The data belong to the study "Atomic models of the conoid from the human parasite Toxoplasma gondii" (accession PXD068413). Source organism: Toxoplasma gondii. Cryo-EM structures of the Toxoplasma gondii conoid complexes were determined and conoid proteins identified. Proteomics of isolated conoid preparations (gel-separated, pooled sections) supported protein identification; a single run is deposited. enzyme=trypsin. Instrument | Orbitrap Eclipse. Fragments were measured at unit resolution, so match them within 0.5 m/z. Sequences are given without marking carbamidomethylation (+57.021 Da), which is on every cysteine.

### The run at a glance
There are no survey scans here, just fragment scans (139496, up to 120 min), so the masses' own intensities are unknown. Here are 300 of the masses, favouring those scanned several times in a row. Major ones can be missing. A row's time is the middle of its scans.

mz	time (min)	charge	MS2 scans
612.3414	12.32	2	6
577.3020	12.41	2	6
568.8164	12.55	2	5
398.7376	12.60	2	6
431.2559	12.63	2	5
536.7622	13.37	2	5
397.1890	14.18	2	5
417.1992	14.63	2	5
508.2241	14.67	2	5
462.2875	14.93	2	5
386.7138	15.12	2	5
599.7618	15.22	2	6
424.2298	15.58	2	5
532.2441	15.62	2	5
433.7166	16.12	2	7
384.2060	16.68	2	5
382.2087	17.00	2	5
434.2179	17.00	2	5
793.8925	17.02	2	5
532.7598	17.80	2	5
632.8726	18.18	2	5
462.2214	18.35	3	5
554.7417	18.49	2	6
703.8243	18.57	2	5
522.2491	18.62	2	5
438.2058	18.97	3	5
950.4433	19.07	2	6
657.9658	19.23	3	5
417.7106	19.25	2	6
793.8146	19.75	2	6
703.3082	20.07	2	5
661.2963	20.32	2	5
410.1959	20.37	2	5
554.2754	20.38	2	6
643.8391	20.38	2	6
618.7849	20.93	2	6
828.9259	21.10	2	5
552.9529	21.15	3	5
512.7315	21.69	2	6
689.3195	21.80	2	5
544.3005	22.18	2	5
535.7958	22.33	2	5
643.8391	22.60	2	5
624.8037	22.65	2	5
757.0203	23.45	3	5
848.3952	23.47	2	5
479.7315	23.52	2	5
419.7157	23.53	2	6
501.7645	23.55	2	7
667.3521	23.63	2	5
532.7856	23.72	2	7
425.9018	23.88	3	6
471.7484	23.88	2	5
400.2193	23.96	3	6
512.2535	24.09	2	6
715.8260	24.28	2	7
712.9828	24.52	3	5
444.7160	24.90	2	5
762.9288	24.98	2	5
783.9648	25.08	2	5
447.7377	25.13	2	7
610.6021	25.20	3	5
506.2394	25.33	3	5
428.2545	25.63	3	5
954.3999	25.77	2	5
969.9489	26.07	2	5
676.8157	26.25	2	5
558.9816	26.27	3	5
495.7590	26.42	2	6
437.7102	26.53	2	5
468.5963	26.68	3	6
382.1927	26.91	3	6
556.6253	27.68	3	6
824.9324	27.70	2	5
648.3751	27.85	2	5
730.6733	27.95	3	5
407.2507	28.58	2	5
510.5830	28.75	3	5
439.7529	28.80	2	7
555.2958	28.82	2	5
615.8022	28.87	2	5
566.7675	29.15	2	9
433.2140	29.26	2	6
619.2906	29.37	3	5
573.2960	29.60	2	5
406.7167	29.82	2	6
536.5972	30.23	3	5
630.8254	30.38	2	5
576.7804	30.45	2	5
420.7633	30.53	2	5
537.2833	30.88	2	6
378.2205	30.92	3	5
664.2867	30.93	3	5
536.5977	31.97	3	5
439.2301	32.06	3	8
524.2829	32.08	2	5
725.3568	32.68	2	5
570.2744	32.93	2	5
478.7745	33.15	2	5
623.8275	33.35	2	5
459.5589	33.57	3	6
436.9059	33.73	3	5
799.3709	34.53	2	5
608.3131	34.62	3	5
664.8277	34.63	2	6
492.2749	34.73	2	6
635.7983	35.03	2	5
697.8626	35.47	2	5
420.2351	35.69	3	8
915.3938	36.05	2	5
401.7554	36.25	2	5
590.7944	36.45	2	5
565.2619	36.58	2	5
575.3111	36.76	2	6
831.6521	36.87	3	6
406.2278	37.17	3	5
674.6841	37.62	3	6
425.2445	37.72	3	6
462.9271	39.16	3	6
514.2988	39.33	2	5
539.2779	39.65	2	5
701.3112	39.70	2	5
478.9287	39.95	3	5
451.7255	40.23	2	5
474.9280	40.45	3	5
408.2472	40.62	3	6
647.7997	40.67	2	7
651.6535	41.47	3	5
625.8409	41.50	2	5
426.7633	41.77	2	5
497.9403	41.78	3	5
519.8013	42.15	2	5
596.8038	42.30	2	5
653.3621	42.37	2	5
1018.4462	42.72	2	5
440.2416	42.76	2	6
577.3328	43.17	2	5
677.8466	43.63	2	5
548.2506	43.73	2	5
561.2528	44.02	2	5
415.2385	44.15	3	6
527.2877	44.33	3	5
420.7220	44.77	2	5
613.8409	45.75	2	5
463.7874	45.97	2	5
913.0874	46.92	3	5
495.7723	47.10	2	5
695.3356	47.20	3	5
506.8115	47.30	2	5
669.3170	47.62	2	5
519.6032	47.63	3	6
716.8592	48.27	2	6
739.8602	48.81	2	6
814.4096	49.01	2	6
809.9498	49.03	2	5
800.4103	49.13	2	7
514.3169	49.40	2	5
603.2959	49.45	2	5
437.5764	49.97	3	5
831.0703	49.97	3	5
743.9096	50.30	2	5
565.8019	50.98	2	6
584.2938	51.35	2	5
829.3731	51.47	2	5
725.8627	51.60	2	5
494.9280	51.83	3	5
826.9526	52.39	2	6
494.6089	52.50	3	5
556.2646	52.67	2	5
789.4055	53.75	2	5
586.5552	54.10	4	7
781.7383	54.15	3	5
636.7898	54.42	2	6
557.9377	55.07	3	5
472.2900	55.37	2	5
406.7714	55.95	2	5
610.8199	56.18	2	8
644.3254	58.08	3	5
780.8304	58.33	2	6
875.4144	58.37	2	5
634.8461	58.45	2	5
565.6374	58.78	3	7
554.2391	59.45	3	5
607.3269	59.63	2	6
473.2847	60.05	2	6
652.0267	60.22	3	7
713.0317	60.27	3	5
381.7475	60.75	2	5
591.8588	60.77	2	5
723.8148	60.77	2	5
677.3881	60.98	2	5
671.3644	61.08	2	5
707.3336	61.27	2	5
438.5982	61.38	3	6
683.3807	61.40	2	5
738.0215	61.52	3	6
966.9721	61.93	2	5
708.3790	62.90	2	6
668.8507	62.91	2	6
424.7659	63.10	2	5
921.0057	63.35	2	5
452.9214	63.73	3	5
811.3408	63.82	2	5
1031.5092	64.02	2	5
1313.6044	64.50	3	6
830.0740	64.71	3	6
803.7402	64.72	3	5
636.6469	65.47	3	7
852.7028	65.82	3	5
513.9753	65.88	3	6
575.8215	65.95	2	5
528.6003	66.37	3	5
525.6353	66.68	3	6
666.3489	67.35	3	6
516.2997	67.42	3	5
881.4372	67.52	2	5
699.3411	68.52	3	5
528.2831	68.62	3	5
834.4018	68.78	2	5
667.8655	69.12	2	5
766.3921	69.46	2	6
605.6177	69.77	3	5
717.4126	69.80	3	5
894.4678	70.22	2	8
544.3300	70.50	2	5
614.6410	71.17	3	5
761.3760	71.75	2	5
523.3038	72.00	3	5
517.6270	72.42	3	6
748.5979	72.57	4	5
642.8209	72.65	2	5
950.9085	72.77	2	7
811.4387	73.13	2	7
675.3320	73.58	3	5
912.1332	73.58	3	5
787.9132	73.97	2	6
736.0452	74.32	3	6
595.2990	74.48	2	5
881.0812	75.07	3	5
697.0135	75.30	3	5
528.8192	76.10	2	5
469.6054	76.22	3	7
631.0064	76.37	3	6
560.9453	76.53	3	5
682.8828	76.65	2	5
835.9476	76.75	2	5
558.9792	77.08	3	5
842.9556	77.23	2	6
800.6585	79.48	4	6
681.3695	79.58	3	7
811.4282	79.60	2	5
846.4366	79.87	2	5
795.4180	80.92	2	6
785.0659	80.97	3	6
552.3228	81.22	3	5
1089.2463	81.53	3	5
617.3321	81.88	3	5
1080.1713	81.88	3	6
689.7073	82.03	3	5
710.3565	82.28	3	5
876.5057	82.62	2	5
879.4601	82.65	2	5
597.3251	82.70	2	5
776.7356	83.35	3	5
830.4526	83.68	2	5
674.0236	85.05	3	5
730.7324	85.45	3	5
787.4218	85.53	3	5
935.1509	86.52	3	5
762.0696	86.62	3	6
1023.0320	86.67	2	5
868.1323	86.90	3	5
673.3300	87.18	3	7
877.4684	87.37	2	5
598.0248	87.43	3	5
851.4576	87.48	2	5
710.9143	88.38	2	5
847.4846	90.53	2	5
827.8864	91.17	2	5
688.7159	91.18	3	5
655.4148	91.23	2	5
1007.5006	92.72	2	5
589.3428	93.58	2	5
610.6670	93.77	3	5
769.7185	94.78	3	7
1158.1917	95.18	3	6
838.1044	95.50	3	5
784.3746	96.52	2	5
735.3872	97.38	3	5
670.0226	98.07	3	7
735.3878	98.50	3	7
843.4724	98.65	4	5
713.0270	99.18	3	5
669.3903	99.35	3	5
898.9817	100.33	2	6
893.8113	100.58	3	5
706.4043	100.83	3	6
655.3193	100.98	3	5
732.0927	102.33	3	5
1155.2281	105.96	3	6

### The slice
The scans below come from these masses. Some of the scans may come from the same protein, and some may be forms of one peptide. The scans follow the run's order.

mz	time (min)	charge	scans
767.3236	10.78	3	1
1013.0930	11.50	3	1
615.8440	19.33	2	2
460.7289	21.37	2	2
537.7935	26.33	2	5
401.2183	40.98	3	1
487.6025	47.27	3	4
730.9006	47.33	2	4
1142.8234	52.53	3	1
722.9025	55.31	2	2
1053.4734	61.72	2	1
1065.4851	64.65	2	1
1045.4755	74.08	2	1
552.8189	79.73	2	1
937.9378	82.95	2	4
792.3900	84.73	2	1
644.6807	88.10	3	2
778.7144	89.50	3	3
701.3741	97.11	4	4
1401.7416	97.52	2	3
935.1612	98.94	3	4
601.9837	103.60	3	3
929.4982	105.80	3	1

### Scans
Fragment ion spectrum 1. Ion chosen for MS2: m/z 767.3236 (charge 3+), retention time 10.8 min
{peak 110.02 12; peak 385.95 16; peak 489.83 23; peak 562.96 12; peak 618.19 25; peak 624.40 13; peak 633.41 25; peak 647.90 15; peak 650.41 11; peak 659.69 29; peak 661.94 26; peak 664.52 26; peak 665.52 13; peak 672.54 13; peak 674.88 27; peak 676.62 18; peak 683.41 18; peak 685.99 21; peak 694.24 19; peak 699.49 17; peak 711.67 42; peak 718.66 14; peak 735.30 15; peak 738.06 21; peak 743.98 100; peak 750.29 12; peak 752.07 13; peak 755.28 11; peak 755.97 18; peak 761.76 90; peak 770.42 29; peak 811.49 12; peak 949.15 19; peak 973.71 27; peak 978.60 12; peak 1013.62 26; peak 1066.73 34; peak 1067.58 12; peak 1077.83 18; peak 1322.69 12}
Suggested sequence: APGEGGHEAEGGSADAHHGGDEQK - 90%
Protein: Rhoptry neck protein RON6 (RON6, S8GK12)
Peak assignments: y23³⁺ at 743.98, parent-H2O³⁺ at 761.76, y22³⁺ at 711.67, y22²⁺ at 1066.73, y7 at 770.42, y20²⁺ at 973.71, b15²⁺ at 661.94, b22²⁺ at 1013.62, y6 at 633.41, y9²⁺ at 489.83, b21²⁺ at 949.15, y14²⁺ at 683.41, b23²⁺ at 1077.83, y7²⁺ at 385.95, b8 at 735.30, y9 at 978.60, b15 at 1322.69, imm. H at 110.02

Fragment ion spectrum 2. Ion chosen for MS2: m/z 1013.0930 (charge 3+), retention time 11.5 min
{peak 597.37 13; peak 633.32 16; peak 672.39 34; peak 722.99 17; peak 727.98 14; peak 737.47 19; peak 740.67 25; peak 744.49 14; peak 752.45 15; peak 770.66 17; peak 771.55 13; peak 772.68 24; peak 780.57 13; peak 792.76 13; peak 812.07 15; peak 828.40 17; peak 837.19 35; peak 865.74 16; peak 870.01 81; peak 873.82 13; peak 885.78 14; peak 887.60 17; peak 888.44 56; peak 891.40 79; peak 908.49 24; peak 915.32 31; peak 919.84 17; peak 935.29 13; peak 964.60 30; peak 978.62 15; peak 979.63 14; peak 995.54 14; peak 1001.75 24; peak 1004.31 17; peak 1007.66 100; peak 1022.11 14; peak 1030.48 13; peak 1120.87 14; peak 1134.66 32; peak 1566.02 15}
Relative to scan 1, this peptide measures about 737.31 Da heavier. The peaks in common include scan 1's y6, y7 and y9. Shifted by that mass, divided by the ion's charge: that scan's b15²⁺ to 1030.48 (b21²⁺ here).
Suggested sequence: EGEHERAPGEGGHEAEGGSADAHHGGDEQK - 90%
Protein: Rhoptry neck protein RON6 (RON6, S8GK12)
Peak assignments: b16²⁺ at 837.19, b13²⁺ at 672.39, b23²⁺ at 1134.66, b15²⁺ at 772.68, y7 at 770.66, y6 at 633.32, b17²⁺ at 865.74, y16 at 1566.02, y9 at 978.62, y7-H2O at 752.45, b21²⁺ at 1030.48

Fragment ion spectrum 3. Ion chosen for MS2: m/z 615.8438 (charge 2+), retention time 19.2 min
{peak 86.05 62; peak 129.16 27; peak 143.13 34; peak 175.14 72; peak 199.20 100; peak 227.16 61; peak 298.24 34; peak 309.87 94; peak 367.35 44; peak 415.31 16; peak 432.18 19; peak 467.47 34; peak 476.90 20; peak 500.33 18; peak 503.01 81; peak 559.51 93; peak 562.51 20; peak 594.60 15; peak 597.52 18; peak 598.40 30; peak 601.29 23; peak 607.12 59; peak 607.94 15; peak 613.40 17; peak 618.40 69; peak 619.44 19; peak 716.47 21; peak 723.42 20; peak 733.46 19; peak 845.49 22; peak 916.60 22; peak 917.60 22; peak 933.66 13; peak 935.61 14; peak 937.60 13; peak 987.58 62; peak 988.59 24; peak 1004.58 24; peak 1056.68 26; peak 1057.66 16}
Suggested sequence: ILAAEDSVTRR - 99%
Protein: Cytochrome p450 superfamily protein (TGME49_315770, S8EQL7)
Peak assignments: a2 at 199.20, y5²⁺ at 309.87, y10²⁺ at 559.51, y9²⁺ at 503.01, y1 at 175.14, y5 at 618.40, b2 at 227.16, parent-H2O²⁺ at 607.12, y6²⁺ at 367.35, b3 at 298.24, y8²⁺ at 467.47, b10 at 1056.68, y9 at 1004.58, y5-NH3 at 601.29, y7-NH3 at 845.49, y6-NH3 at 716.47, y5 13C at 619.44, y6 at 733.46, y3 or y7²⁺ at 432.18, b6 at 613.40, y3-NH3 at 415.31, b10 13C at 1057.66, y8 at 933.66

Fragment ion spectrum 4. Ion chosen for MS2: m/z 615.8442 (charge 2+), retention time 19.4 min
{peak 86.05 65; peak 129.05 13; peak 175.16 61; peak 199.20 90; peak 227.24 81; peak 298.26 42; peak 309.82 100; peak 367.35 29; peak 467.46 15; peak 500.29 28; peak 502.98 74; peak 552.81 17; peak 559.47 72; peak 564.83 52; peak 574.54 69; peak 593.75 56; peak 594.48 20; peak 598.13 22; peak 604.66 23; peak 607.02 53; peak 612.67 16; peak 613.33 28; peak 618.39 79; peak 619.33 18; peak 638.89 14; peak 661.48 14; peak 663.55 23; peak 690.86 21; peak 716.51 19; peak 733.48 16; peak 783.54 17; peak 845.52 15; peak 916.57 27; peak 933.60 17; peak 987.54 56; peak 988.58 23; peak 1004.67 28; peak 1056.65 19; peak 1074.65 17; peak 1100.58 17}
The same precursor as scan 3 and at about the same time. Shared peaks include that scan's y5²⁺, y6, y6²⁺, y8, y8²⁺, y9, y9²⁺ and y10²⁺.
Suggested sequence: ILAAEDSVTRR - 99%
Protein: Cytochrome p450 superfamily protein (TGME49_315770, S8EQL7)
Peak assignments: y5²⁺ at 309.82, a2 at 199.20, b2 at 227.24, y5 at 618.39, y9²⁺ at 502.98, y10²⁺ at 559.47, y1 at 175.16, y9-NH3 at 987.54, parent-H2O²⁺ at 607.02, b3 at 298.26, y6²⁺ at 367.35, b6 at 613.33, y9 at 1004.67, y8-NH3 at 916.57, y9-NH3 13C at 988.58, y6-NH3 at 716.51, b10 at 1056.65, y5 13C at 619.33, y10-NH3 at 1100.58, y8 at 933.60, y6 at 733.48, y8²⁺ at 467.46, y7-NH3 at 845.52

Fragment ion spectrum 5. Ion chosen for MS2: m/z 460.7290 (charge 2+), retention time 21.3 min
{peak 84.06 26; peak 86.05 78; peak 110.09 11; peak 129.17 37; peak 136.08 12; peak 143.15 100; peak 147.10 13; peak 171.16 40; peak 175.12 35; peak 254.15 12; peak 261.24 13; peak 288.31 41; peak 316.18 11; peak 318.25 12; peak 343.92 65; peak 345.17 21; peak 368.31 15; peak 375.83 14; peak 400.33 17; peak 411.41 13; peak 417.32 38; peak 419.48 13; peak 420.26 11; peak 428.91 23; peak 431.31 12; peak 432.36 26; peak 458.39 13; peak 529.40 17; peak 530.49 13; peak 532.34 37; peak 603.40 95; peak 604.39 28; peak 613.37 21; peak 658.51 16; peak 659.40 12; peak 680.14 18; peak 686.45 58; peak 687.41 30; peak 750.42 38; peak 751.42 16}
Suggested sequence: GLM(ox)ADEIR - 98%
Protein: Cytochrome p450 superfamily protein (TGME49_315770, S8EQL7)
Peak assignments: a2 at 143.15, y5 at 603.40, imm. L/I at 86.05, y2 at 288.31, b2 at 171.16, y3 at 417.32, y6 at 750.42, y4 at 532.34, y1 at 175.12, y5 13C at 604.39, y7²⁺ at 432.36, y3-NH3 at 400.33, y6 13C at 751.42, y6²⁺ at 375.83, b3 at 318.25

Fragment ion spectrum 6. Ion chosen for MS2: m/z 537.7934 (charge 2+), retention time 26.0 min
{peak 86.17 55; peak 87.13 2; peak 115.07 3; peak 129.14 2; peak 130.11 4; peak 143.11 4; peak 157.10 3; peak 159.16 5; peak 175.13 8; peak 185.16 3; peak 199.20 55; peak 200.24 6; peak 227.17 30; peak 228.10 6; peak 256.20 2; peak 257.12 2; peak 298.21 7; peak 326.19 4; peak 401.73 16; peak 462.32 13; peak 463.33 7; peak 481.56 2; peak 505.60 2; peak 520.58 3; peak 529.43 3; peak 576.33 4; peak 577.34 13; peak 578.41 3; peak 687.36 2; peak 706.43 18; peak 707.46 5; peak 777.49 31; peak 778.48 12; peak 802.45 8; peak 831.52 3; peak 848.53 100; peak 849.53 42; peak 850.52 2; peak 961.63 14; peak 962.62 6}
Relative to scan 3, the neutral mass is about 156.10 Da lighter. Shared peaks include scan 3's b2, b3 and y1. Moved by the same mass: that scan's y5 to 462.32 (y4 here), y6 to 577.34 (y5 here), y8 to 777.49 (y7 here), y9 to 848.53 (y8 here).
Suggested sequence: ILAAEDSVTR - 99%
Protein: Cytochrome p450 superfamily protein (TGME49_315770, S8EQL7)
Peak assignments: y8 at 848.53, a2 at 199.20, y8 13C at 849.53, y7 at 777.49, b2 at 227.17, y6 at 706.43, y9 at 961.63, y5 at 577.34, y4 at 462.32, y7 13C at 778.48, y1 at 175.13, b3 at 298.21, y9 13C at 962.62, y6 13C at 707.46, y5 13C at 578.41, y1-H2O at 157.10, y8-NH3 at 831.52

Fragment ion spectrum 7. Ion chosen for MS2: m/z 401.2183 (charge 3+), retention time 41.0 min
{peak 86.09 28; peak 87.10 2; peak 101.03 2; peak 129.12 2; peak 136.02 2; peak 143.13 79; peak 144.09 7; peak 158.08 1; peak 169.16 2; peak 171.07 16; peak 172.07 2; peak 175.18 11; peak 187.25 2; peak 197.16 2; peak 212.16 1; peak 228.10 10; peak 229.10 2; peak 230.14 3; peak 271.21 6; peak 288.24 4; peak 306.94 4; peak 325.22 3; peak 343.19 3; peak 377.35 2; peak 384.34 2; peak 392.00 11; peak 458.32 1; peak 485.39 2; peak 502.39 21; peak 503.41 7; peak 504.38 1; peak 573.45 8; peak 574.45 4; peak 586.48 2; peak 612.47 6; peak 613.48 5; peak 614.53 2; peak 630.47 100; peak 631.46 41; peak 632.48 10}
Suggested sequence: unknown

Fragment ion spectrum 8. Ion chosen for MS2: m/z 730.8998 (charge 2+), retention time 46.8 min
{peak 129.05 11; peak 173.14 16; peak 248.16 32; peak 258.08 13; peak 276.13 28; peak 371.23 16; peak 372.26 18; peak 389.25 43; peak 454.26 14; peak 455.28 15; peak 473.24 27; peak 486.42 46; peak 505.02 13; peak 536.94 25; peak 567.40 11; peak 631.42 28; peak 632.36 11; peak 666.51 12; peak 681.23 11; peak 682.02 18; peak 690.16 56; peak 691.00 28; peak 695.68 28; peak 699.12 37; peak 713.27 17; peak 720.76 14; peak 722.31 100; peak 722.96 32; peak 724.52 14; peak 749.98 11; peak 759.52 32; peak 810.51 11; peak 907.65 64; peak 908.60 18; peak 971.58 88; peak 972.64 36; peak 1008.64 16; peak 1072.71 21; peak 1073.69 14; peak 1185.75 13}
Suggested sequence: QFLTPDKPVM(ox)LR - 99%
Protein: Cytochrome p450 superfamily protein (TGME49_315770, S8EQL7)
Peak assignments: parent-H2O²⁺ at 722.31, y8 at 971.58, y8²⁺ at 486.42, b3 at 389.25, y8 13C at 972.64, y6 at 759.52, a2 at 248.16, b2 at 276.13, y5 at 631.42, b4-NH3 at 473.24, y9²⁺ at 536.94, y9 at 1072.71, b3-NH3 at 372.26, b9-H2O at 1008.64, b3-H2O at 371.23, y9 13C at 1073.69, b2-H2O at 258.08, y10 at 1185.75, y5 13C at 632.36

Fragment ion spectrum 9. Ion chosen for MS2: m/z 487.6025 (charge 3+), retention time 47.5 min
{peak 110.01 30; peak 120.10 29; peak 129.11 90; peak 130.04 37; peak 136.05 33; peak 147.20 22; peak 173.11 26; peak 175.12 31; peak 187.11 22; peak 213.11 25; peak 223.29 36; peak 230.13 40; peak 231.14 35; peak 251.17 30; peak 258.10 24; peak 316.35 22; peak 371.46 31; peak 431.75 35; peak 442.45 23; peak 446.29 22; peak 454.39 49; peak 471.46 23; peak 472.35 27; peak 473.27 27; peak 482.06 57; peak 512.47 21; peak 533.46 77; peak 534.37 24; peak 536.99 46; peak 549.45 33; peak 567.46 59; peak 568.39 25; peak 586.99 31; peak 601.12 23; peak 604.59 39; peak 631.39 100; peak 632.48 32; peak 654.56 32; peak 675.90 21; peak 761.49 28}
Suggested sequence: QFLTPDKPVM(ox)LR - 90%
Protein: Cytochrome p450 superfamily protein (TGME49_315770, S8EQL7)
Peak assignments: y5 at 631.39, y9²⁺ at 536.99, y5 13C at 632.48, y1 at 175.12, imm. F at 120.10, b4-H2O at 472.35, b2-H2O at 258.10, y5²⁺ at 316.35

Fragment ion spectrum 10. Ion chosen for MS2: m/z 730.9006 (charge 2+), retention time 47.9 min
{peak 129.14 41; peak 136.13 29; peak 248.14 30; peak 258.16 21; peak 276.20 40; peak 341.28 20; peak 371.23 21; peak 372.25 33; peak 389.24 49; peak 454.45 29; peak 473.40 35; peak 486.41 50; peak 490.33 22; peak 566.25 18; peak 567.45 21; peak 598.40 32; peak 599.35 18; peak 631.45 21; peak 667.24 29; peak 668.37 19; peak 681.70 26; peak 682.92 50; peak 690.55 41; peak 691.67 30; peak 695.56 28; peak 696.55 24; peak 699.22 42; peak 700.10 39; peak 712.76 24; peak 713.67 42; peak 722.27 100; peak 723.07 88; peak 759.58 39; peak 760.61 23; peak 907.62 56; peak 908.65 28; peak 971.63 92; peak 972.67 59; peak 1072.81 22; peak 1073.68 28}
The same precursor as scan 8. Recurring here: that scan's b2, b3, y5, y6, y8, y8²⁺ and y9.
Suggested sequence: QFLTPDKPVM(ox)LR - 99%
Protein: Cytochrome p450 superfamily protein (TGME49_315770, S8EQL7)
Peak assignments: parent-H2O²⁺ at 722.27, y8 at 971.63, y8 13C at 972.67, y8²⁺ at 486.41, b3 at 389.24, b2 at 276.20, y6 at 759.58, b4-NH3 at 473.40, b3-NH3 at 372.25, a2 at 248.14, y11²⁺ at 667.24, y6 13C at 760.61, b4 at 490.33, y9 at 1072.81, b2-H2O at 258.16, b3-H2O at 371.23, y5 at 631.45

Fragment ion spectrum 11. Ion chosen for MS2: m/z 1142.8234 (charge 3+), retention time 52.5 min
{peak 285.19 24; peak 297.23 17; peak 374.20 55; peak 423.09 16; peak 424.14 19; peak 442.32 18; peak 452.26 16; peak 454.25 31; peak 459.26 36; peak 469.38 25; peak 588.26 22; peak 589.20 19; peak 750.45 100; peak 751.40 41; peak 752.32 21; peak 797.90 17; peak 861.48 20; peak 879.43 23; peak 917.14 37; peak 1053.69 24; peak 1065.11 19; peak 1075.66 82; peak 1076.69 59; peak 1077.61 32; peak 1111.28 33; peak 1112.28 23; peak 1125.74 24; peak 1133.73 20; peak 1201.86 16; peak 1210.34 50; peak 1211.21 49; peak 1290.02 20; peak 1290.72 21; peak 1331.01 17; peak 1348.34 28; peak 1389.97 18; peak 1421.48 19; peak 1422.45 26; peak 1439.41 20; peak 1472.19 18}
Suggested sequence: TTNGIVM(ox)DCPTDCNPAACDNKPVEPAQCFK - 90%
Protein: Rhoptry neck protein RON6 (RON6, S8GK12)
Peak assignments: y6 at 750.45, y9 or y28³⁺ at 1075.66, b4 at 374.20, y21²⁺ at 1210.34, y6 13C at 751.40, a5 at 459.26, y19²⁺ at 1111.28, y3 at 454.25, y18²⁺ at 1053.69, y7 at 879.43, y22²⁺ at 1290.02, y7-H2O at 861.48, y24²⁺ at 1421.48

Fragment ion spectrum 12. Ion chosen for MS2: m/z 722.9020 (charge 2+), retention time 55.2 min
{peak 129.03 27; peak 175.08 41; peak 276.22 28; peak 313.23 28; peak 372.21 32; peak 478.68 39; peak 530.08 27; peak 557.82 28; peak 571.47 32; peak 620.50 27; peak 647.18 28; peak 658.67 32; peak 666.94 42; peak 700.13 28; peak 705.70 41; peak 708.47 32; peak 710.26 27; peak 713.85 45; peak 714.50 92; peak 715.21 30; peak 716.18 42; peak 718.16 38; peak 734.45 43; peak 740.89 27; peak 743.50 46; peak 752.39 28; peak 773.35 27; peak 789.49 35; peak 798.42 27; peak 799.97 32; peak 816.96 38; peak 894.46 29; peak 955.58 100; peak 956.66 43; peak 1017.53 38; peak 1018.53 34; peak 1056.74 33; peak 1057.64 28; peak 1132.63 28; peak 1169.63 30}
Against scan 8, this peptide measures about 16.00 Da lighter. The peaks in common include scan 8's b2. Moved by the same mass, divided by the ion's charge: that scan's y6 to 743.50, y8 to 955.58, y8²⁺ to 478.68, y9 to 1056.74, y10 to 1169.63.
Suggested sequence: QFLTPDKPVMLR - 99%
Protein: Cytochrome p450 superfamily protein (TGME49_315770, S8EQL7)
Peak assignments: y8 at 955.58, y6 at 743.50, parent-H2O²⁺ at 713.85, y8 13C at 956.66, y1 at 175.08, y8²⁺ at 478.68, y9 at 1056.74, b3-NH3 or y6²⁺ at 372.21, y10 at 1169.63, b2 at 276.22

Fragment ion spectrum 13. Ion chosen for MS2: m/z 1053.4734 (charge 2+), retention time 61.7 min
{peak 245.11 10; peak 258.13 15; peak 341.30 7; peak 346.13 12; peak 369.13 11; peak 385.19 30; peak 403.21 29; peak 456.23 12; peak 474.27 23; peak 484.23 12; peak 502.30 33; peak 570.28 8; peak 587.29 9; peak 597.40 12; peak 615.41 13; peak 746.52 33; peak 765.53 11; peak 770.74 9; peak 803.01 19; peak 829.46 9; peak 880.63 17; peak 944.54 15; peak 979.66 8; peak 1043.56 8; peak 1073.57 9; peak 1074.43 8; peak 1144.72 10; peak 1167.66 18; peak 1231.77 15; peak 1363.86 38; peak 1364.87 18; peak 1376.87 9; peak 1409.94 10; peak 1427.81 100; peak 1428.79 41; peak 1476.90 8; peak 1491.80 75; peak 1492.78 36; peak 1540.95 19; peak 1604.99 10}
Suggested sequence: DETGVLPYSTVDAM(ox)M(ox)TTSR - 99%
Protein: Cytochrome p450 superfamily protein (TGME49_315770, S8EQL7)
Peak assignments: y13 at 1491.80, y13 13C at 1492.78, b5 at 502.30, y13²⁺ at 746.52, b4-H2O at 385.19, b4 at 403.21, a5 at 474.27, y14²⁺ at 803.01, y8 or b9-H2O at 944.54, y11 at 1231.77, b6 at 615.41, b3 at 346.13, b5-H2O at 484.23, b6-H2O at 597.40, y14 at 1604.99, y10 or b11-H2O at 1144.72, b2 at 245.11, y7 at 829.46, a6 at 587.29, y9 at 1043.56

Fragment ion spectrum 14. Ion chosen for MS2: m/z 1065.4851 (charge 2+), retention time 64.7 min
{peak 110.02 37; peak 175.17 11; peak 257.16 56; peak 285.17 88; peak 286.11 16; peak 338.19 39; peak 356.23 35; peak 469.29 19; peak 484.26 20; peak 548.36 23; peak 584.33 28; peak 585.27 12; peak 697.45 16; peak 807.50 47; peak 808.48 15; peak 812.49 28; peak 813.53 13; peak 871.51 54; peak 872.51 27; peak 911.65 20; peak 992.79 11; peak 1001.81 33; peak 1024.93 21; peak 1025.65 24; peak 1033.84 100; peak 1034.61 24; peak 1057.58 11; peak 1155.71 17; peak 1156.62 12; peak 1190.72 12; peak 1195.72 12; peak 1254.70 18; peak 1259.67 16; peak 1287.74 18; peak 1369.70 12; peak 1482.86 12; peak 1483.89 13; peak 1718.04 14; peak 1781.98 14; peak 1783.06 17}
Suggested sequence: HFALDLDVNSM(ox)PPEPM(ox)ER - 99%
Protein: Cytochrome p450 superfamily protein (TGME49_315770, S8EQL7)
Peak assignments: b2 at 285.17, a2 at 257.16, y7 at 871.51, b3-H2O at 338.19, b3 at 356.23, b5 at 584.33, b7 at 812.49, y7 13C at 872.51, b9 at 1025.65, y4 at 548.36, b8 at 911.65, b4 at 469.29, b11 at 1259.67, b6 at 697.45, b7 13C at 813.53, b5 13C at 585.27, y1 at 175.17

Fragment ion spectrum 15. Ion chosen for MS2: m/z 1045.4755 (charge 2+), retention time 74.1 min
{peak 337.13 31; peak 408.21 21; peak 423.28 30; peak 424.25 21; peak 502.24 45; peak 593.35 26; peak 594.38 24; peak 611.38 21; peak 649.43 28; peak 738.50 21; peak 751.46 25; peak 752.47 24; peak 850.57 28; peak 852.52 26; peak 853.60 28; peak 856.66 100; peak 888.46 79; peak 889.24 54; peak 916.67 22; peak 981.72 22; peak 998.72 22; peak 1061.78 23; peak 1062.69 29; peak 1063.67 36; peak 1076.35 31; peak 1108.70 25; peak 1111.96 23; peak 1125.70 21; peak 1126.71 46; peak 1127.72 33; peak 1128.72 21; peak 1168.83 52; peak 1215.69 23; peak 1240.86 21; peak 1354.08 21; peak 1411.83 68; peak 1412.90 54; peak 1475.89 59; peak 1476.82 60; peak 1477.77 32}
Relative to scan 13, this peptide measures about 16.00 Da lighter. Shared peaks include scan 13's b5. Moved by the same mass, divided by the ion's charge: that scan's y11 to 1215.69, y13 to 1475.89, y13²⁺ to 738.50.
Suggested sequence: DETGVLPYSTVDAMM(ox)TTSR - 70%; else DETGVLPYSTVDAM(ox)MTTSR - 15%
These differ only in where the modification sits.
Protein: Cytochrome p450 superfamily protein (TGME49_315770, S8EQL7)
Peak assignments, assuming the first: y13 13C at 1476.82, y13 at 1475.89, b5 at 502.24, b10 at 1063.67, y5-H2O at 593.35, y11 at 1215.69, y5 at 611.38, y13²⁺ at 738.50

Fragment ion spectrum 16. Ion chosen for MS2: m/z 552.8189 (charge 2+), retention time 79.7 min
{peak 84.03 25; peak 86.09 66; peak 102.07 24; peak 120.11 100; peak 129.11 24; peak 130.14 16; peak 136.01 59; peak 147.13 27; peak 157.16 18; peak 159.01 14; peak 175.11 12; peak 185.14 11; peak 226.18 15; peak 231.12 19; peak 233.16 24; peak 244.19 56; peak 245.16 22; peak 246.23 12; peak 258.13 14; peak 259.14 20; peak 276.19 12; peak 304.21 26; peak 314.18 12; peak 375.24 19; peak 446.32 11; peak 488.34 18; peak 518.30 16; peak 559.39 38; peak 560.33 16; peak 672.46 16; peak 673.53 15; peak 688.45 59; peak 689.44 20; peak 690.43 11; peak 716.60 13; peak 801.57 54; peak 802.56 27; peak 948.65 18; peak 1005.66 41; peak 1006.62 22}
Suggested sequence: VGFLEALVEK - 99%
Protein: Uncharacterized protein (TGME49_301250, A0A125YZ98)
Peak assignments: imm. F at 120.11, imm. L/I at 86.09, y6 at 688.45, y7 at 801.57, y9 at 1005.66, y5 at 559.39, y7 13C at 802.56, y1 at 147.13, b3 at 304.21, a2 or y1-H2O at 129.11, y9 13C at 1006.62, y6 13C at 689.44, y2-NH3 at 259.14, y3 at 375.24, y4 at 488.34, b2 at 157.16, y8 at 948.65, a5 at 518.30, y5 13C at 560.33, y2-H2O at 258.13, y2 or a3 at 276.19

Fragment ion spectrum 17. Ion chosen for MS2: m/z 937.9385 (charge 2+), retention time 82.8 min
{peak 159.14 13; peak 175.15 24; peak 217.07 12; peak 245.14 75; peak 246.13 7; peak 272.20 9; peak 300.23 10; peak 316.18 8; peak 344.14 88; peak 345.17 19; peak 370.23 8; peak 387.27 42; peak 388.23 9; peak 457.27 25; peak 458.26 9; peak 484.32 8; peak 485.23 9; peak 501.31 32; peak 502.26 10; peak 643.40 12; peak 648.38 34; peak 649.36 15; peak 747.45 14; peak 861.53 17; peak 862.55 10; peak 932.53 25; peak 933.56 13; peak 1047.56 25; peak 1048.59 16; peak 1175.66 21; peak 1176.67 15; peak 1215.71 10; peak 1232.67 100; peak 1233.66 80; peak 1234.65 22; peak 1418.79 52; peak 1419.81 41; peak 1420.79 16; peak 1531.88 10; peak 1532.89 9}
Suggested sequence: DEVLWGQDANVFNPDR - 99%
Protein: Cytochrome p450 superfamily protein (TGME49_315770, S8EQL7)
Peak assignments: y11 at 1232.67, b3 at 344.14, y11 13C at 1233.66, b2 at 245.14, y12 at 1418.79, y3 at 387.27, y12 13C at 1419.81, y5 at 648.38, y4 at 501.31, b4 at 457.27, y9 at 1047.56, y8 at 932.53, y1 at 175.15, y10 at 1175.66, y7 at 861.53, y9 13C at 1048.59, y5 13C at 649.36, y10 13C at 1176.67, y6 at 747.45, imm. W at 159.14, y8 13C at 933.56, b5 at 643.40, a2 at 217.07, y11-NH3 at 1215.71, y4 13C at 502.26, y13 at 1531.88, y7 13C at 862.55, b4 13C at 458.26, y2-H2O at 272.20, y13 13C at 1532.89, y3 13C at 388.23, y3-NH3 at 370.23, a3 at 316.18, y4-NH3 at 484.32

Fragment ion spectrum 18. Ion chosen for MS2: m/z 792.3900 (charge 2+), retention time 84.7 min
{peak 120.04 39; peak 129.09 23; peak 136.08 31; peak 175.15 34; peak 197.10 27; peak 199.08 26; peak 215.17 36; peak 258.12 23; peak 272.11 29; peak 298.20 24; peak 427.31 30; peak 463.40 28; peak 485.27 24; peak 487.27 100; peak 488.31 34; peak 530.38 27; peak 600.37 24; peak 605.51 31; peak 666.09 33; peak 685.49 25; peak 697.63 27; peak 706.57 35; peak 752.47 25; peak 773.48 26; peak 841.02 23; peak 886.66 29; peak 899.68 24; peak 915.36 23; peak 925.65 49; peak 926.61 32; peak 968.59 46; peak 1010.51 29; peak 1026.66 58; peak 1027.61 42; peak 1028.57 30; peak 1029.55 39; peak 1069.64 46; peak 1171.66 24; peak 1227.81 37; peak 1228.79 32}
Suggested sequence: DGPSGTTSEFVAFLR - 99%
Protein: Uncharacterized protein (TGME49_301250, A0A125YZ98)
Peak assignments: a6 at 487.27, y8 at 968.59, y9 at 1069.64, imm. F at 120.04, y11 at 1227.81, y13²⁺ at 706.57, y1 at 175.15, y11 13C at 1228.79, y5 at 605.51, y13-H2O²⁺ at 697.63, y6 at 752.47

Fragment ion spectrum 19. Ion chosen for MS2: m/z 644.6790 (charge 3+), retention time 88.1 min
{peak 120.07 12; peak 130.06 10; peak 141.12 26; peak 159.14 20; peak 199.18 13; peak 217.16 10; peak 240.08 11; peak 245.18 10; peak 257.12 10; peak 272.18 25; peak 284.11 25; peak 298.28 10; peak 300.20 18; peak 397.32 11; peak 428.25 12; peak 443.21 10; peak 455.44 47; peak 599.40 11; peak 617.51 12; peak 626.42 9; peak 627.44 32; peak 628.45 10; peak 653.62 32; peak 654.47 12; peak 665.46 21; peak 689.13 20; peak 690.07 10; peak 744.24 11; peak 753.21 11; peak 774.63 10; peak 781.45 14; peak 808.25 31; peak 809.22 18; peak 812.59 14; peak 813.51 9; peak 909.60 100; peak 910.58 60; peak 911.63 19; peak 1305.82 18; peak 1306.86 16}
Suggested sequence: IWQQAPWLPFGFGTRK - 99%
Protein: Cytochrome p450 superfamily protein (TGME49_315770, S8EQL7)
Peak assignments: y8 at 909.60, y8²⁺ at 455.44, b5 at 627.44, y11²⁺ at 653.62, y14-H2O²⁺ at 808.25, a2 at 272.18, y6 at 665.46, y12²⁺ at 689.13, imm. W at 159.14, y11 at 1305.82, b2 at 300.20, y11 13C at 1306.86, y7 at 812.59, b3 at 428.25, imm. F at 120.07, y13²⁺ at 753.21, a5 at 599.40, y13-H2O²⁺ at 744.24, b5 13C at 628.45, y7 13C at 813.51

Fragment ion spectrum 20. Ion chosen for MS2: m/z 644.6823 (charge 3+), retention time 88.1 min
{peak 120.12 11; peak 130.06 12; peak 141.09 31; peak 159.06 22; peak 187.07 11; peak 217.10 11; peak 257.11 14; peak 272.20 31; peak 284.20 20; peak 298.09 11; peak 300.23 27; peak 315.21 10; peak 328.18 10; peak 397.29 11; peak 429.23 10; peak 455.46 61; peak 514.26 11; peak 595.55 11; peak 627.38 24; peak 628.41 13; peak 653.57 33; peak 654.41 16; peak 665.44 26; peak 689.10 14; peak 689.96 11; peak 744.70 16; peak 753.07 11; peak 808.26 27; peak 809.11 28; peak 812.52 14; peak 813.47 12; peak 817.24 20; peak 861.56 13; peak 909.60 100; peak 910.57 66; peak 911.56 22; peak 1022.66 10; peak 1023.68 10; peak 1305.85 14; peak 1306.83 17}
The same precursor as scan 19 and at about the same time. Shared peaks include that scan's y6, y7, y8, y8²⁺, y11, y11²⁺, y12²⁺ and y13²⁺.
Suggested sequence: IWQQAPWLPFGFGTRK - 99%
Protein: Cytochrome p450 superfamily protein (TGME49_315770, S8EQL7)
Peak assignments: y8 at 909.60, y8²⁺ at 455.46, y11²⁺ at 653.57, a2 at 272.20, b2 at 300.23, y6 at 665.44, b5 at 627.38, imm. W at 159.06, y14²⁺ at 817.24, y7 at 812.52, y11 at 1305.85, y12²⁺ at 689.10, y1-NH3 at 130.06, imm. F at 120.12, y13²⁺ at 753.07, y9 at 1022.66

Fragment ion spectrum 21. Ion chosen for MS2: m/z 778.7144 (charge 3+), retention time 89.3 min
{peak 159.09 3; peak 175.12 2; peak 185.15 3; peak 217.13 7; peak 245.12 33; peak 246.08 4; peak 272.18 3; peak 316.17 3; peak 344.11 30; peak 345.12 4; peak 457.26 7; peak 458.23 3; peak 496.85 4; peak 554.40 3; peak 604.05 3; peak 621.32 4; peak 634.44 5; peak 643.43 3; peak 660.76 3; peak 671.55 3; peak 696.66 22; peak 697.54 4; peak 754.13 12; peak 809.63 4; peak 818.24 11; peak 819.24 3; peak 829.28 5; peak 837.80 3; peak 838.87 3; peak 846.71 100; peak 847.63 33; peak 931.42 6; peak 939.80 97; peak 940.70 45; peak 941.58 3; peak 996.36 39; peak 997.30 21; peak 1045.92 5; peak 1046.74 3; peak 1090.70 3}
Relative to scan 17, this peptide measures about 459.26 Da heavier. Shared peaks include scan 17's b2, b3, b4, b5 and y1.
Suggested sequence: DEVLWGQDANVFNPDRFVGR - 99%
Protein: Cytochrome p450 superfamily protein (TGME49_315770, S8EQL7)
Peak assignments: y15²⁺ at 846.71, y16²⁺ at 939.80, y17²⁺ at 996.36, b2 at 245.12, b3 at 344.11, y12²⁺ at 696.66, y13²⁺ at 754.13, y14²⁺ at 818.24, b4 at 457.26, a2 at 217.13, y5 at 634.44, y9²⁺ at 554.40, imm. W at 159.09, a3 at 316.17, b5 at 643.43, y10²⁺ at 604.05, y1 at 175.12

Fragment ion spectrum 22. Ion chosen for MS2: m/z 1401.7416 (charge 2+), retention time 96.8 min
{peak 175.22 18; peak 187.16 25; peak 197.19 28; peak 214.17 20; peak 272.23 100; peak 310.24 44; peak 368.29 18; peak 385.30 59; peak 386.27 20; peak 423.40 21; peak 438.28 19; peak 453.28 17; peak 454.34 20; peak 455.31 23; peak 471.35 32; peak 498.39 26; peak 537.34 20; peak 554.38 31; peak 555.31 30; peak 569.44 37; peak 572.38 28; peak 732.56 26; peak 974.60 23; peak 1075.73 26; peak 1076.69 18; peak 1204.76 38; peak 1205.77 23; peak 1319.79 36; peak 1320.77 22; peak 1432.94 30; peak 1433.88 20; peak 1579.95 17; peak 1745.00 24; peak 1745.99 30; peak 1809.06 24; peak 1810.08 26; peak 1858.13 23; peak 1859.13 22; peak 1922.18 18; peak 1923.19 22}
Suggested sequence: SVVNATPVILTQM(ox)LDETNQYALLPR - 99%
Protein: Cytochrome p450 superfamily protein (TGME49_315770, S8EQL7)
Peak assignments: y2 at 272.23, y3 at 385.30, y10 at 1204.76, y5 at 569.44, y11 at 1319.79, b5 at 471.35, b6-H2O at 554.38, y12 at 1432.94, b6 at 572.38, y6 at 732.56, y9 at 1075.73, y15 13C at 1810.08, y4 at 498.39, b2 at 187.16, y15 at 1809.06, y8 at 974.60, y11 13C at 1320.77, y16 13C at 1923.19, b5-NH3 at 454.34, y12 13C at 1433.88, y3 13C at 386.27, y16 at 1922.18, y3-NH3 at 368.29, y9 13C at 1076.69, y1 at 175.22, b5-H2O at 453.28, y13 at 1579.95

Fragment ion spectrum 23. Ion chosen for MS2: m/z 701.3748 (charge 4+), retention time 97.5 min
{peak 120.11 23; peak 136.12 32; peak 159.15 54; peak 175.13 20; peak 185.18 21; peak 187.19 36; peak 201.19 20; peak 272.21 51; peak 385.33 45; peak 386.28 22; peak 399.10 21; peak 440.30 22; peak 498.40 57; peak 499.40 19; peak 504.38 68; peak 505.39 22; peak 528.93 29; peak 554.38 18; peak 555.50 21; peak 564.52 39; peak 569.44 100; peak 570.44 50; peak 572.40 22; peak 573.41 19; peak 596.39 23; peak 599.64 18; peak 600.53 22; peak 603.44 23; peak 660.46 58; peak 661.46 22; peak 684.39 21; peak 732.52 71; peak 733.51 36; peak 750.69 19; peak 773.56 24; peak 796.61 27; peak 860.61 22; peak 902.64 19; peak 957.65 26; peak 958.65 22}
The same neutral mass as scan 22, at another charge. Shared peaks include scan 22's b2, b6, y1, y2, y3, y4, y5 and y6.
Suggested sequence: SVVNATPVILTQM(ox)LDETNQYALLPR - 90%
Protein: Cytochrome p450 superfamily protein (TGME49_315770, S8EQL7)
Peak assignments: y5 at 569.44, y6 at 732.52, y11²⁺ at 660.46, y4 at 498.40, a2 at 159.15, y2 at 272.21, y5 13C at 570.44, y3 at 385.33, y6 13C at 733.51, b2 at 187.19, imm. Y at 136.12, y8-NH3 at 957.65, y7 at 860.61, b6 at 572.40, y1 at 175.13, y4 13C at 499.40, b6-H2O at 554.38

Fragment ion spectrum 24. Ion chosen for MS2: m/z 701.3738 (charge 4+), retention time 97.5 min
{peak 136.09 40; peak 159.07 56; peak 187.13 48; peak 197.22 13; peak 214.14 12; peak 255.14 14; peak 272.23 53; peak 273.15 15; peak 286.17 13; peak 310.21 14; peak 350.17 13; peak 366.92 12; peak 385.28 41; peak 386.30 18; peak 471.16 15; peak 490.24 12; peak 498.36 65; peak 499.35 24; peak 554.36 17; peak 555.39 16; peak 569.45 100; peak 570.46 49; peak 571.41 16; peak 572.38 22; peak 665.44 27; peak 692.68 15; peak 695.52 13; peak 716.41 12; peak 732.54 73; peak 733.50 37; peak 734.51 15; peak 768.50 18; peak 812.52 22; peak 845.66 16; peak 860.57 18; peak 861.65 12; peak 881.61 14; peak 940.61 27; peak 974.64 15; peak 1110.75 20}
Same neutral mass as scan 22, in a different charge state. Shared peaks include that scan's b2, b6, y2, y3, y4, y5, y6 and y8.
Suggested sequence: SVVNATPVILTQM(ox)LDETNQYALLPR - 99%
Protein: Cytochrome p450 superfamily protein (TGME49_315770, S8EQL7)
Peak assignments: y5 at 569.45, y6 at 732.54, y4 at 498.36, a2 at 159.07, y2 at 272.23, y5 13C at 570.46, b2 at 187.13, y3 at 385.28, imm. Y at 136.09, y6 13C at 733.50, y4 13C at 499.35, b6 at 572.38, b8 at 768.50, y7 at 860.57, b6-H2O at 554.36, y14-H2O²⁺ at 845.66, y8 at 974.64, y2-NH3 at 255.14, b9 at 881.61, b3 at 286.17, y6²⁺ at 366.92, y7 13C at 861.65

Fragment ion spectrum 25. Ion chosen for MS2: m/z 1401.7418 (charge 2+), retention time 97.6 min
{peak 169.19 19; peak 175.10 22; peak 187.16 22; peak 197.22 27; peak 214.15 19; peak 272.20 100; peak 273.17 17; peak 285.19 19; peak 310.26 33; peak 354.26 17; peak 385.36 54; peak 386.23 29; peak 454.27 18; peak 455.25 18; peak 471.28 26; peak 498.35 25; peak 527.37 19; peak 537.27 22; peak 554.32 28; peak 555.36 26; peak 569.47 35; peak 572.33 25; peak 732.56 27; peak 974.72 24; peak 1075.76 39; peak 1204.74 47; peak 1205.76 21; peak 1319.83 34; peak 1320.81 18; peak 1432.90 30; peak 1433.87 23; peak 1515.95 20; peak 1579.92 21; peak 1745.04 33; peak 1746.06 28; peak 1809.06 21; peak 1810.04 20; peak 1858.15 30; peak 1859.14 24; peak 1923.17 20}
Same precursor as scan 22. Recurring here: scan 22's y6, y8, y9, y10, y11, y12, y13 and y15.
Suggested sequence: SVVNATPVILTQM(ox)LDETNQYALLPR - 99%
Protein: Cytochrome p450 superfamily protein (TGME49_315770, S8EQL7)
Peak assignments: y2 at 272.20, y3 at 385.36, y10 at 1204.74, y9 at 1075.76, y5 at 569.47, y11 at 1319.83, y12 at 1432.90, b6-H2O at 554.32, y6 at 732.56, b5 at 471.28, y4 at 498.35, b6 at 572.33, y8 at 974.72, y12 13C at 1433.87, b2 at 187.16, y1 at 175.10, y13 at 1579.92, y15 at 1809.06, y15 13C at 1810.04, b2-H2O at 169.19, b5-NH3 at 454.27, y11 13C at 1320.81

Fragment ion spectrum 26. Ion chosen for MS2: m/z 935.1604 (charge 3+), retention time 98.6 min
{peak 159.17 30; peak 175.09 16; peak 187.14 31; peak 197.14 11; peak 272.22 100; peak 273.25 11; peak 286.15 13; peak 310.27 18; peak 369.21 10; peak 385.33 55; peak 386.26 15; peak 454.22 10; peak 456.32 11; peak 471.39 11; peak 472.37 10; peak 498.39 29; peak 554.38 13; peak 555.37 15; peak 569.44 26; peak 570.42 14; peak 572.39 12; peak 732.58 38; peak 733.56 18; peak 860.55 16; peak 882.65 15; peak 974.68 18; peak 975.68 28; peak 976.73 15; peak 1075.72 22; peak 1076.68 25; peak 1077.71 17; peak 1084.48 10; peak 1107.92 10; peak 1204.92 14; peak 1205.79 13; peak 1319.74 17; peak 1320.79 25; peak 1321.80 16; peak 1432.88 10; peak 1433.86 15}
Suggested sequence: SVVNATPVILTQM(ox)LDETNQYALLPR isolated at M+1 - 70%; else SVVNATPVILTQM(ox)LDETN(deam)QYALLPR - 10%; else anything else - 20%
A deamidated peptide is hard to tell from a heavier isotope of the unmodified one.
Protein: Cytochrome p450 superfamily protein (TGME49_315770, S8EQL7), if the peptide is right
Peak assignments, assuming the first: y2 at 272.22, y3 at 385.33, y6 at 732.58, b2 at 187.14, a2 at 159.17, y4 at 498.39, y5 at 569.44, y9 at 1075.72, y8 at 974.68, y6 13C at 733.56, y11 at 1319.74, y7 at 860.55, y1 at 175.09, y3 13C at 386.26, b6-NH3 at 555.37, b3 at 286.15, b6-H2O at 554.38, b6 at 572.39, b5 at 471.39, y12 at 1432.88, b5-NH3 at 454.22

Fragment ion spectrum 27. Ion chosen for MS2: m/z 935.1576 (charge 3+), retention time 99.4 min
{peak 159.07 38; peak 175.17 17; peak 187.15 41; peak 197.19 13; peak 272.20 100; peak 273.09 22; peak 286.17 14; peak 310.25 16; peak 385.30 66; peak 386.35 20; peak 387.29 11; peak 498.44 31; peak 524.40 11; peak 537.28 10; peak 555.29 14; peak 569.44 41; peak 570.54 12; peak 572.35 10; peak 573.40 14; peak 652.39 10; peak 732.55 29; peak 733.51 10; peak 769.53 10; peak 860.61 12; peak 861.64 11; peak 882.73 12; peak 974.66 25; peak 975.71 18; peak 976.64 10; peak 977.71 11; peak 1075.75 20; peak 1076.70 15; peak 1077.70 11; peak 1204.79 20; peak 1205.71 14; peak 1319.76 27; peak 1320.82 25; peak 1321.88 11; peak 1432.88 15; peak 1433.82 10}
Against scan 23, the neutral mass is about 0.98 Da heavier. The peaks in common include scan 23's b2, y1, y2, y3, y4, y5, y6 and y7.
Suggested sequence: SVVN(deam)ATPVILTQM(ox)LDETNQYALLPR - 85%; else anything else - 15%
Protein: Cytochrome p450 superfamily protein (TGME49_315770, S8EQL7)
Peak assignments: y2 at 272.20, y3 at 385.30, b2 at 187.15, y5 at 569.44, a2 at 159.07, y4 at 498.44, y6 at 732.55, y11 at 1319.76, y11 13C at 1320.82, y8 at 974.66, y10 at 1204.79, y3 13C at 386.35, y9 at 1075.75, y8 13C at 975.71, y1 at 175.17, y12 at 1432.88, y9 13C at 1076.70, y10 13C at 1205.71, b3 at 286.17, b6 at 573.40, b6-H2O at 555.29, y5 13C at 570.54, b9 at 882.73, y7 at 860.61, b10-H2O at 977.71, y6 13C at 733.51, y12 13C at 1433.82, b8 at 769.53, b7-H2O at 652.39

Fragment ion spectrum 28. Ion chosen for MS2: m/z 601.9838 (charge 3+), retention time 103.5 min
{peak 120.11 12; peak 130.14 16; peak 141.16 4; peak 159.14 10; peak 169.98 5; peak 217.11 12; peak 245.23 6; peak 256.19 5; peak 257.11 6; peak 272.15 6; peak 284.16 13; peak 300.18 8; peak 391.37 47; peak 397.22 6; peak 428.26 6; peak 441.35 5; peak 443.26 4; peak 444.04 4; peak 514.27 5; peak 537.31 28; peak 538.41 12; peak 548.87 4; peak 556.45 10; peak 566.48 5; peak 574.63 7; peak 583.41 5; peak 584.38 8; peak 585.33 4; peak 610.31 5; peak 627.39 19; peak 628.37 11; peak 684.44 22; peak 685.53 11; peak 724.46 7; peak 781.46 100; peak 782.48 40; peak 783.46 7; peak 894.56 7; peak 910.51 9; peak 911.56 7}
Compared with scan 19, the neutral mass is about 128.09 Da lighter. Shared peaks include that scan's b2, b3 and b5. Moved by the same mass, divided by the ion's charge: scan 19's y6 to 537.31 (y5 here), y7 to 684.44 (y6 here), y8 to 781.46 (y7 here), y8²⁺ to 391.37 (y7²⁺ here).
Suggested sequence: IWQQAPWLPFGFGTR - 99%
Protein: Cytochrome p450 superfamily protein (TGME49_315770, S8EQL7)
Peak assignments: y7 at 781.46, y7²⁺ at 391.37, y7 13C at 782.48, y5 at 537.31, y6 at 684.44, b5 at 627.39, imm. F at 120.11, y5 13C at 538.41, y6 13C at 685.53, imm. W at 159.14, b4 at 556.45, b7 at 910.51, b2 at 300.18, y8 at 894.56, b7 13C at 911.56, b6 at 724.46, b3 at 428.26, a2 at 272.15, b5-NH3 at 610.31

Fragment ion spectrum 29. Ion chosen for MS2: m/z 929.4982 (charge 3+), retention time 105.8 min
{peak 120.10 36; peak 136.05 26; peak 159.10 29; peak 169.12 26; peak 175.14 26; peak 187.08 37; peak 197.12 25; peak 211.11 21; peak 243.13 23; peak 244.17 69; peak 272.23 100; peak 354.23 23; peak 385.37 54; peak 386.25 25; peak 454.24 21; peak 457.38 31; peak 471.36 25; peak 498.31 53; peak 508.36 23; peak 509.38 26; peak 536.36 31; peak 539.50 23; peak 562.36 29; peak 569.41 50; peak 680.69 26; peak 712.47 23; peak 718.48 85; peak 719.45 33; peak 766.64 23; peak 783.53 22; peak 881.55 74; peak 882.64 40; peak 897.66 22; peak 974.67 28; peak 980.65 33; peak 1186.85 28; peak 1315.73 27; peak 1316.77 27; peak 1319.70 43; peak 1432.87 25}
Against scan 24, the neutral mass is about 15.99 Da lighter. The peaks in common include scan 24's b2, b9, y2, y3, y4, y5 and y8.
Suggested sequence: SVVNATPVILTQMLDETNQYALLPR - 90%
Protein: Cytochrome p450 superfamily protein (TGME49_315770, S8EQL7)
Peak assignments: y2 at 272.23, b9 at 881.55, y3 at 385.37, y4 at 498.31, y5 at 569.41, y11 at 1319.70, b9 13C at 882.64, b2 at 187.08, a2 at 159.10, y8 at 974.67, y1 at 175.14, b2-H2O at 169.12, imm. Y at 136.05, y12 at 1432.87, b5 at 471.36, b5-NH3 at 454.24

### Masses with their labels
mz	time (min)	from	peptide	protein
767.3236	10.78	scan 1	APGEGGHEAEGGSADAHHGGDEQK	RON6
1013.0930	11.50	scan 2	EGEHERAPGEGGHEAEGGSADAHHGGDEQK	RON6
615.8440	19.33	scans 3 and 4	ILAAEDSVTRR	Cytochrome p450 superfamily protein (S8EQL7)
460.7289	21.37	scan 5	GLM(ox)ADEIR	Cytochrome p450 superfamily protein (S8EQL7)
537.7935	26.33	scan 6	ILAAEDSVTR	Cytochrome p450 superfamily protein (S8EQL7)
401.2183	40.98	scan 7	unknown	-
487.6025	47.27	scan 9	QFLTPDKPVM(ox)LR	Cytochrome p450 superfamily protein (S8EQL7)
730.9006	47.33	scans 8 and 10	QFLTPDKPVM(ox)LR	Cytochrome p450 superfamily protein (S8EQL7)
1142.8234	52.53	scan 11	TTNGIVM(ox)DCPTDCNPAACDNKPVEPAQCFK	RON6
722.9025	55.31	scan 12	QFLTPDKPVMLR	Cytochrome p450 superfamily protein (S8EQL7)
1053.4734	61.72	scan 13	DETGVLPYSTVDAM(ox)M(ox)TTSR	Cytochrome p450 superfamily protein (S8EQL7)
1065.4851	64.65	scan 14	HFALDLDVNSM(ox)PPEPM(ox)ER	Cytochrome p450 superfamily protein (S8EQL7)
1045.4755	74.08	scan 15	DETGVLPYSTVDAMM(ox)TTSR (site uncertain)	Cytochrome p450 superfamily protein (S8EQL7)
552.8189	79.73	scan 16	VGFLEALVEK	Uncharacterized protein (A0A125YZ98)
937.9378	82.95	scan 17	DEVLWGQDANVFNPDR	Cytochrome p450 superfamily protein (S8EQL7)
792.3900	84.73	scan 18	DGPSGTTSEFVAFLR	Uncharacterized protein (A0A125YZ98)
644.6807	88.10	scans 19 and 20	IWQQAPWLPFGFGTRK	Cytochrome p450 superfamily protein (S8EQL7)
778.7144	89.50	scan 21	DEVLWGQDANVFNPDRFVGR	Cytochrome p450 superfamily protein (S8EQL7)
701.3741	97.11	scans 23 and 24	SVVNATPVILTQM(ox)LDETNQYALLPR	Cytochrome p450 superfamily protein (S8EQL7)
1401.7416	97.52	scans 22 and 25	SVVNATPVILTQM(ox)LDETNQYALLPR	Cytochrome p450 superfamily protein (S8EQL7)
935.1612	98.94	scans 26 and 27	SVVN(deam)ATPVILTQM(ox)LDETNQYALLPR	Cytochrome p450 superfamily protein (S8EQL7)
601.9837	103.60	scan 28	IWQQAPWLPFGFGTR	Cytochrome p450 superfamily protein (S8EQL7)
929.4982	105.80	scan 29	SVVNATPVILTQMLDETNQYALLPR	Cytochrome p450 superfamily protein (S8EQL7)

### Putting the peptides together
- Scans 1, 2 and 11: 3 peptides of Rhoptry neck protein RON6 (RON6, S8GK12). These scans cover residues 1224-1253 and 2058-2087 of its 2265 residues.
- Scans 3, 4, 5, 6, 8, 9, 10, 12, 13, 14, 15, 17, 19, 20, 21, 22, 23, 24, 25, 27, 28 and 29: 11 peptides of Cytochrome p450 superfamily protein (TGME49_315770, S8EQL7). These scans cover residues 261-279, 312-355, 463-498 and 519-548 of its 553 residues. Scan 26 may belong here too.
- Scans 16 and 18: 2 peptides of Uncharacterized protein (TGME49_301250, A0A125YZ98). These scans cover residues 686-700 and 727-736 of its 851 residues.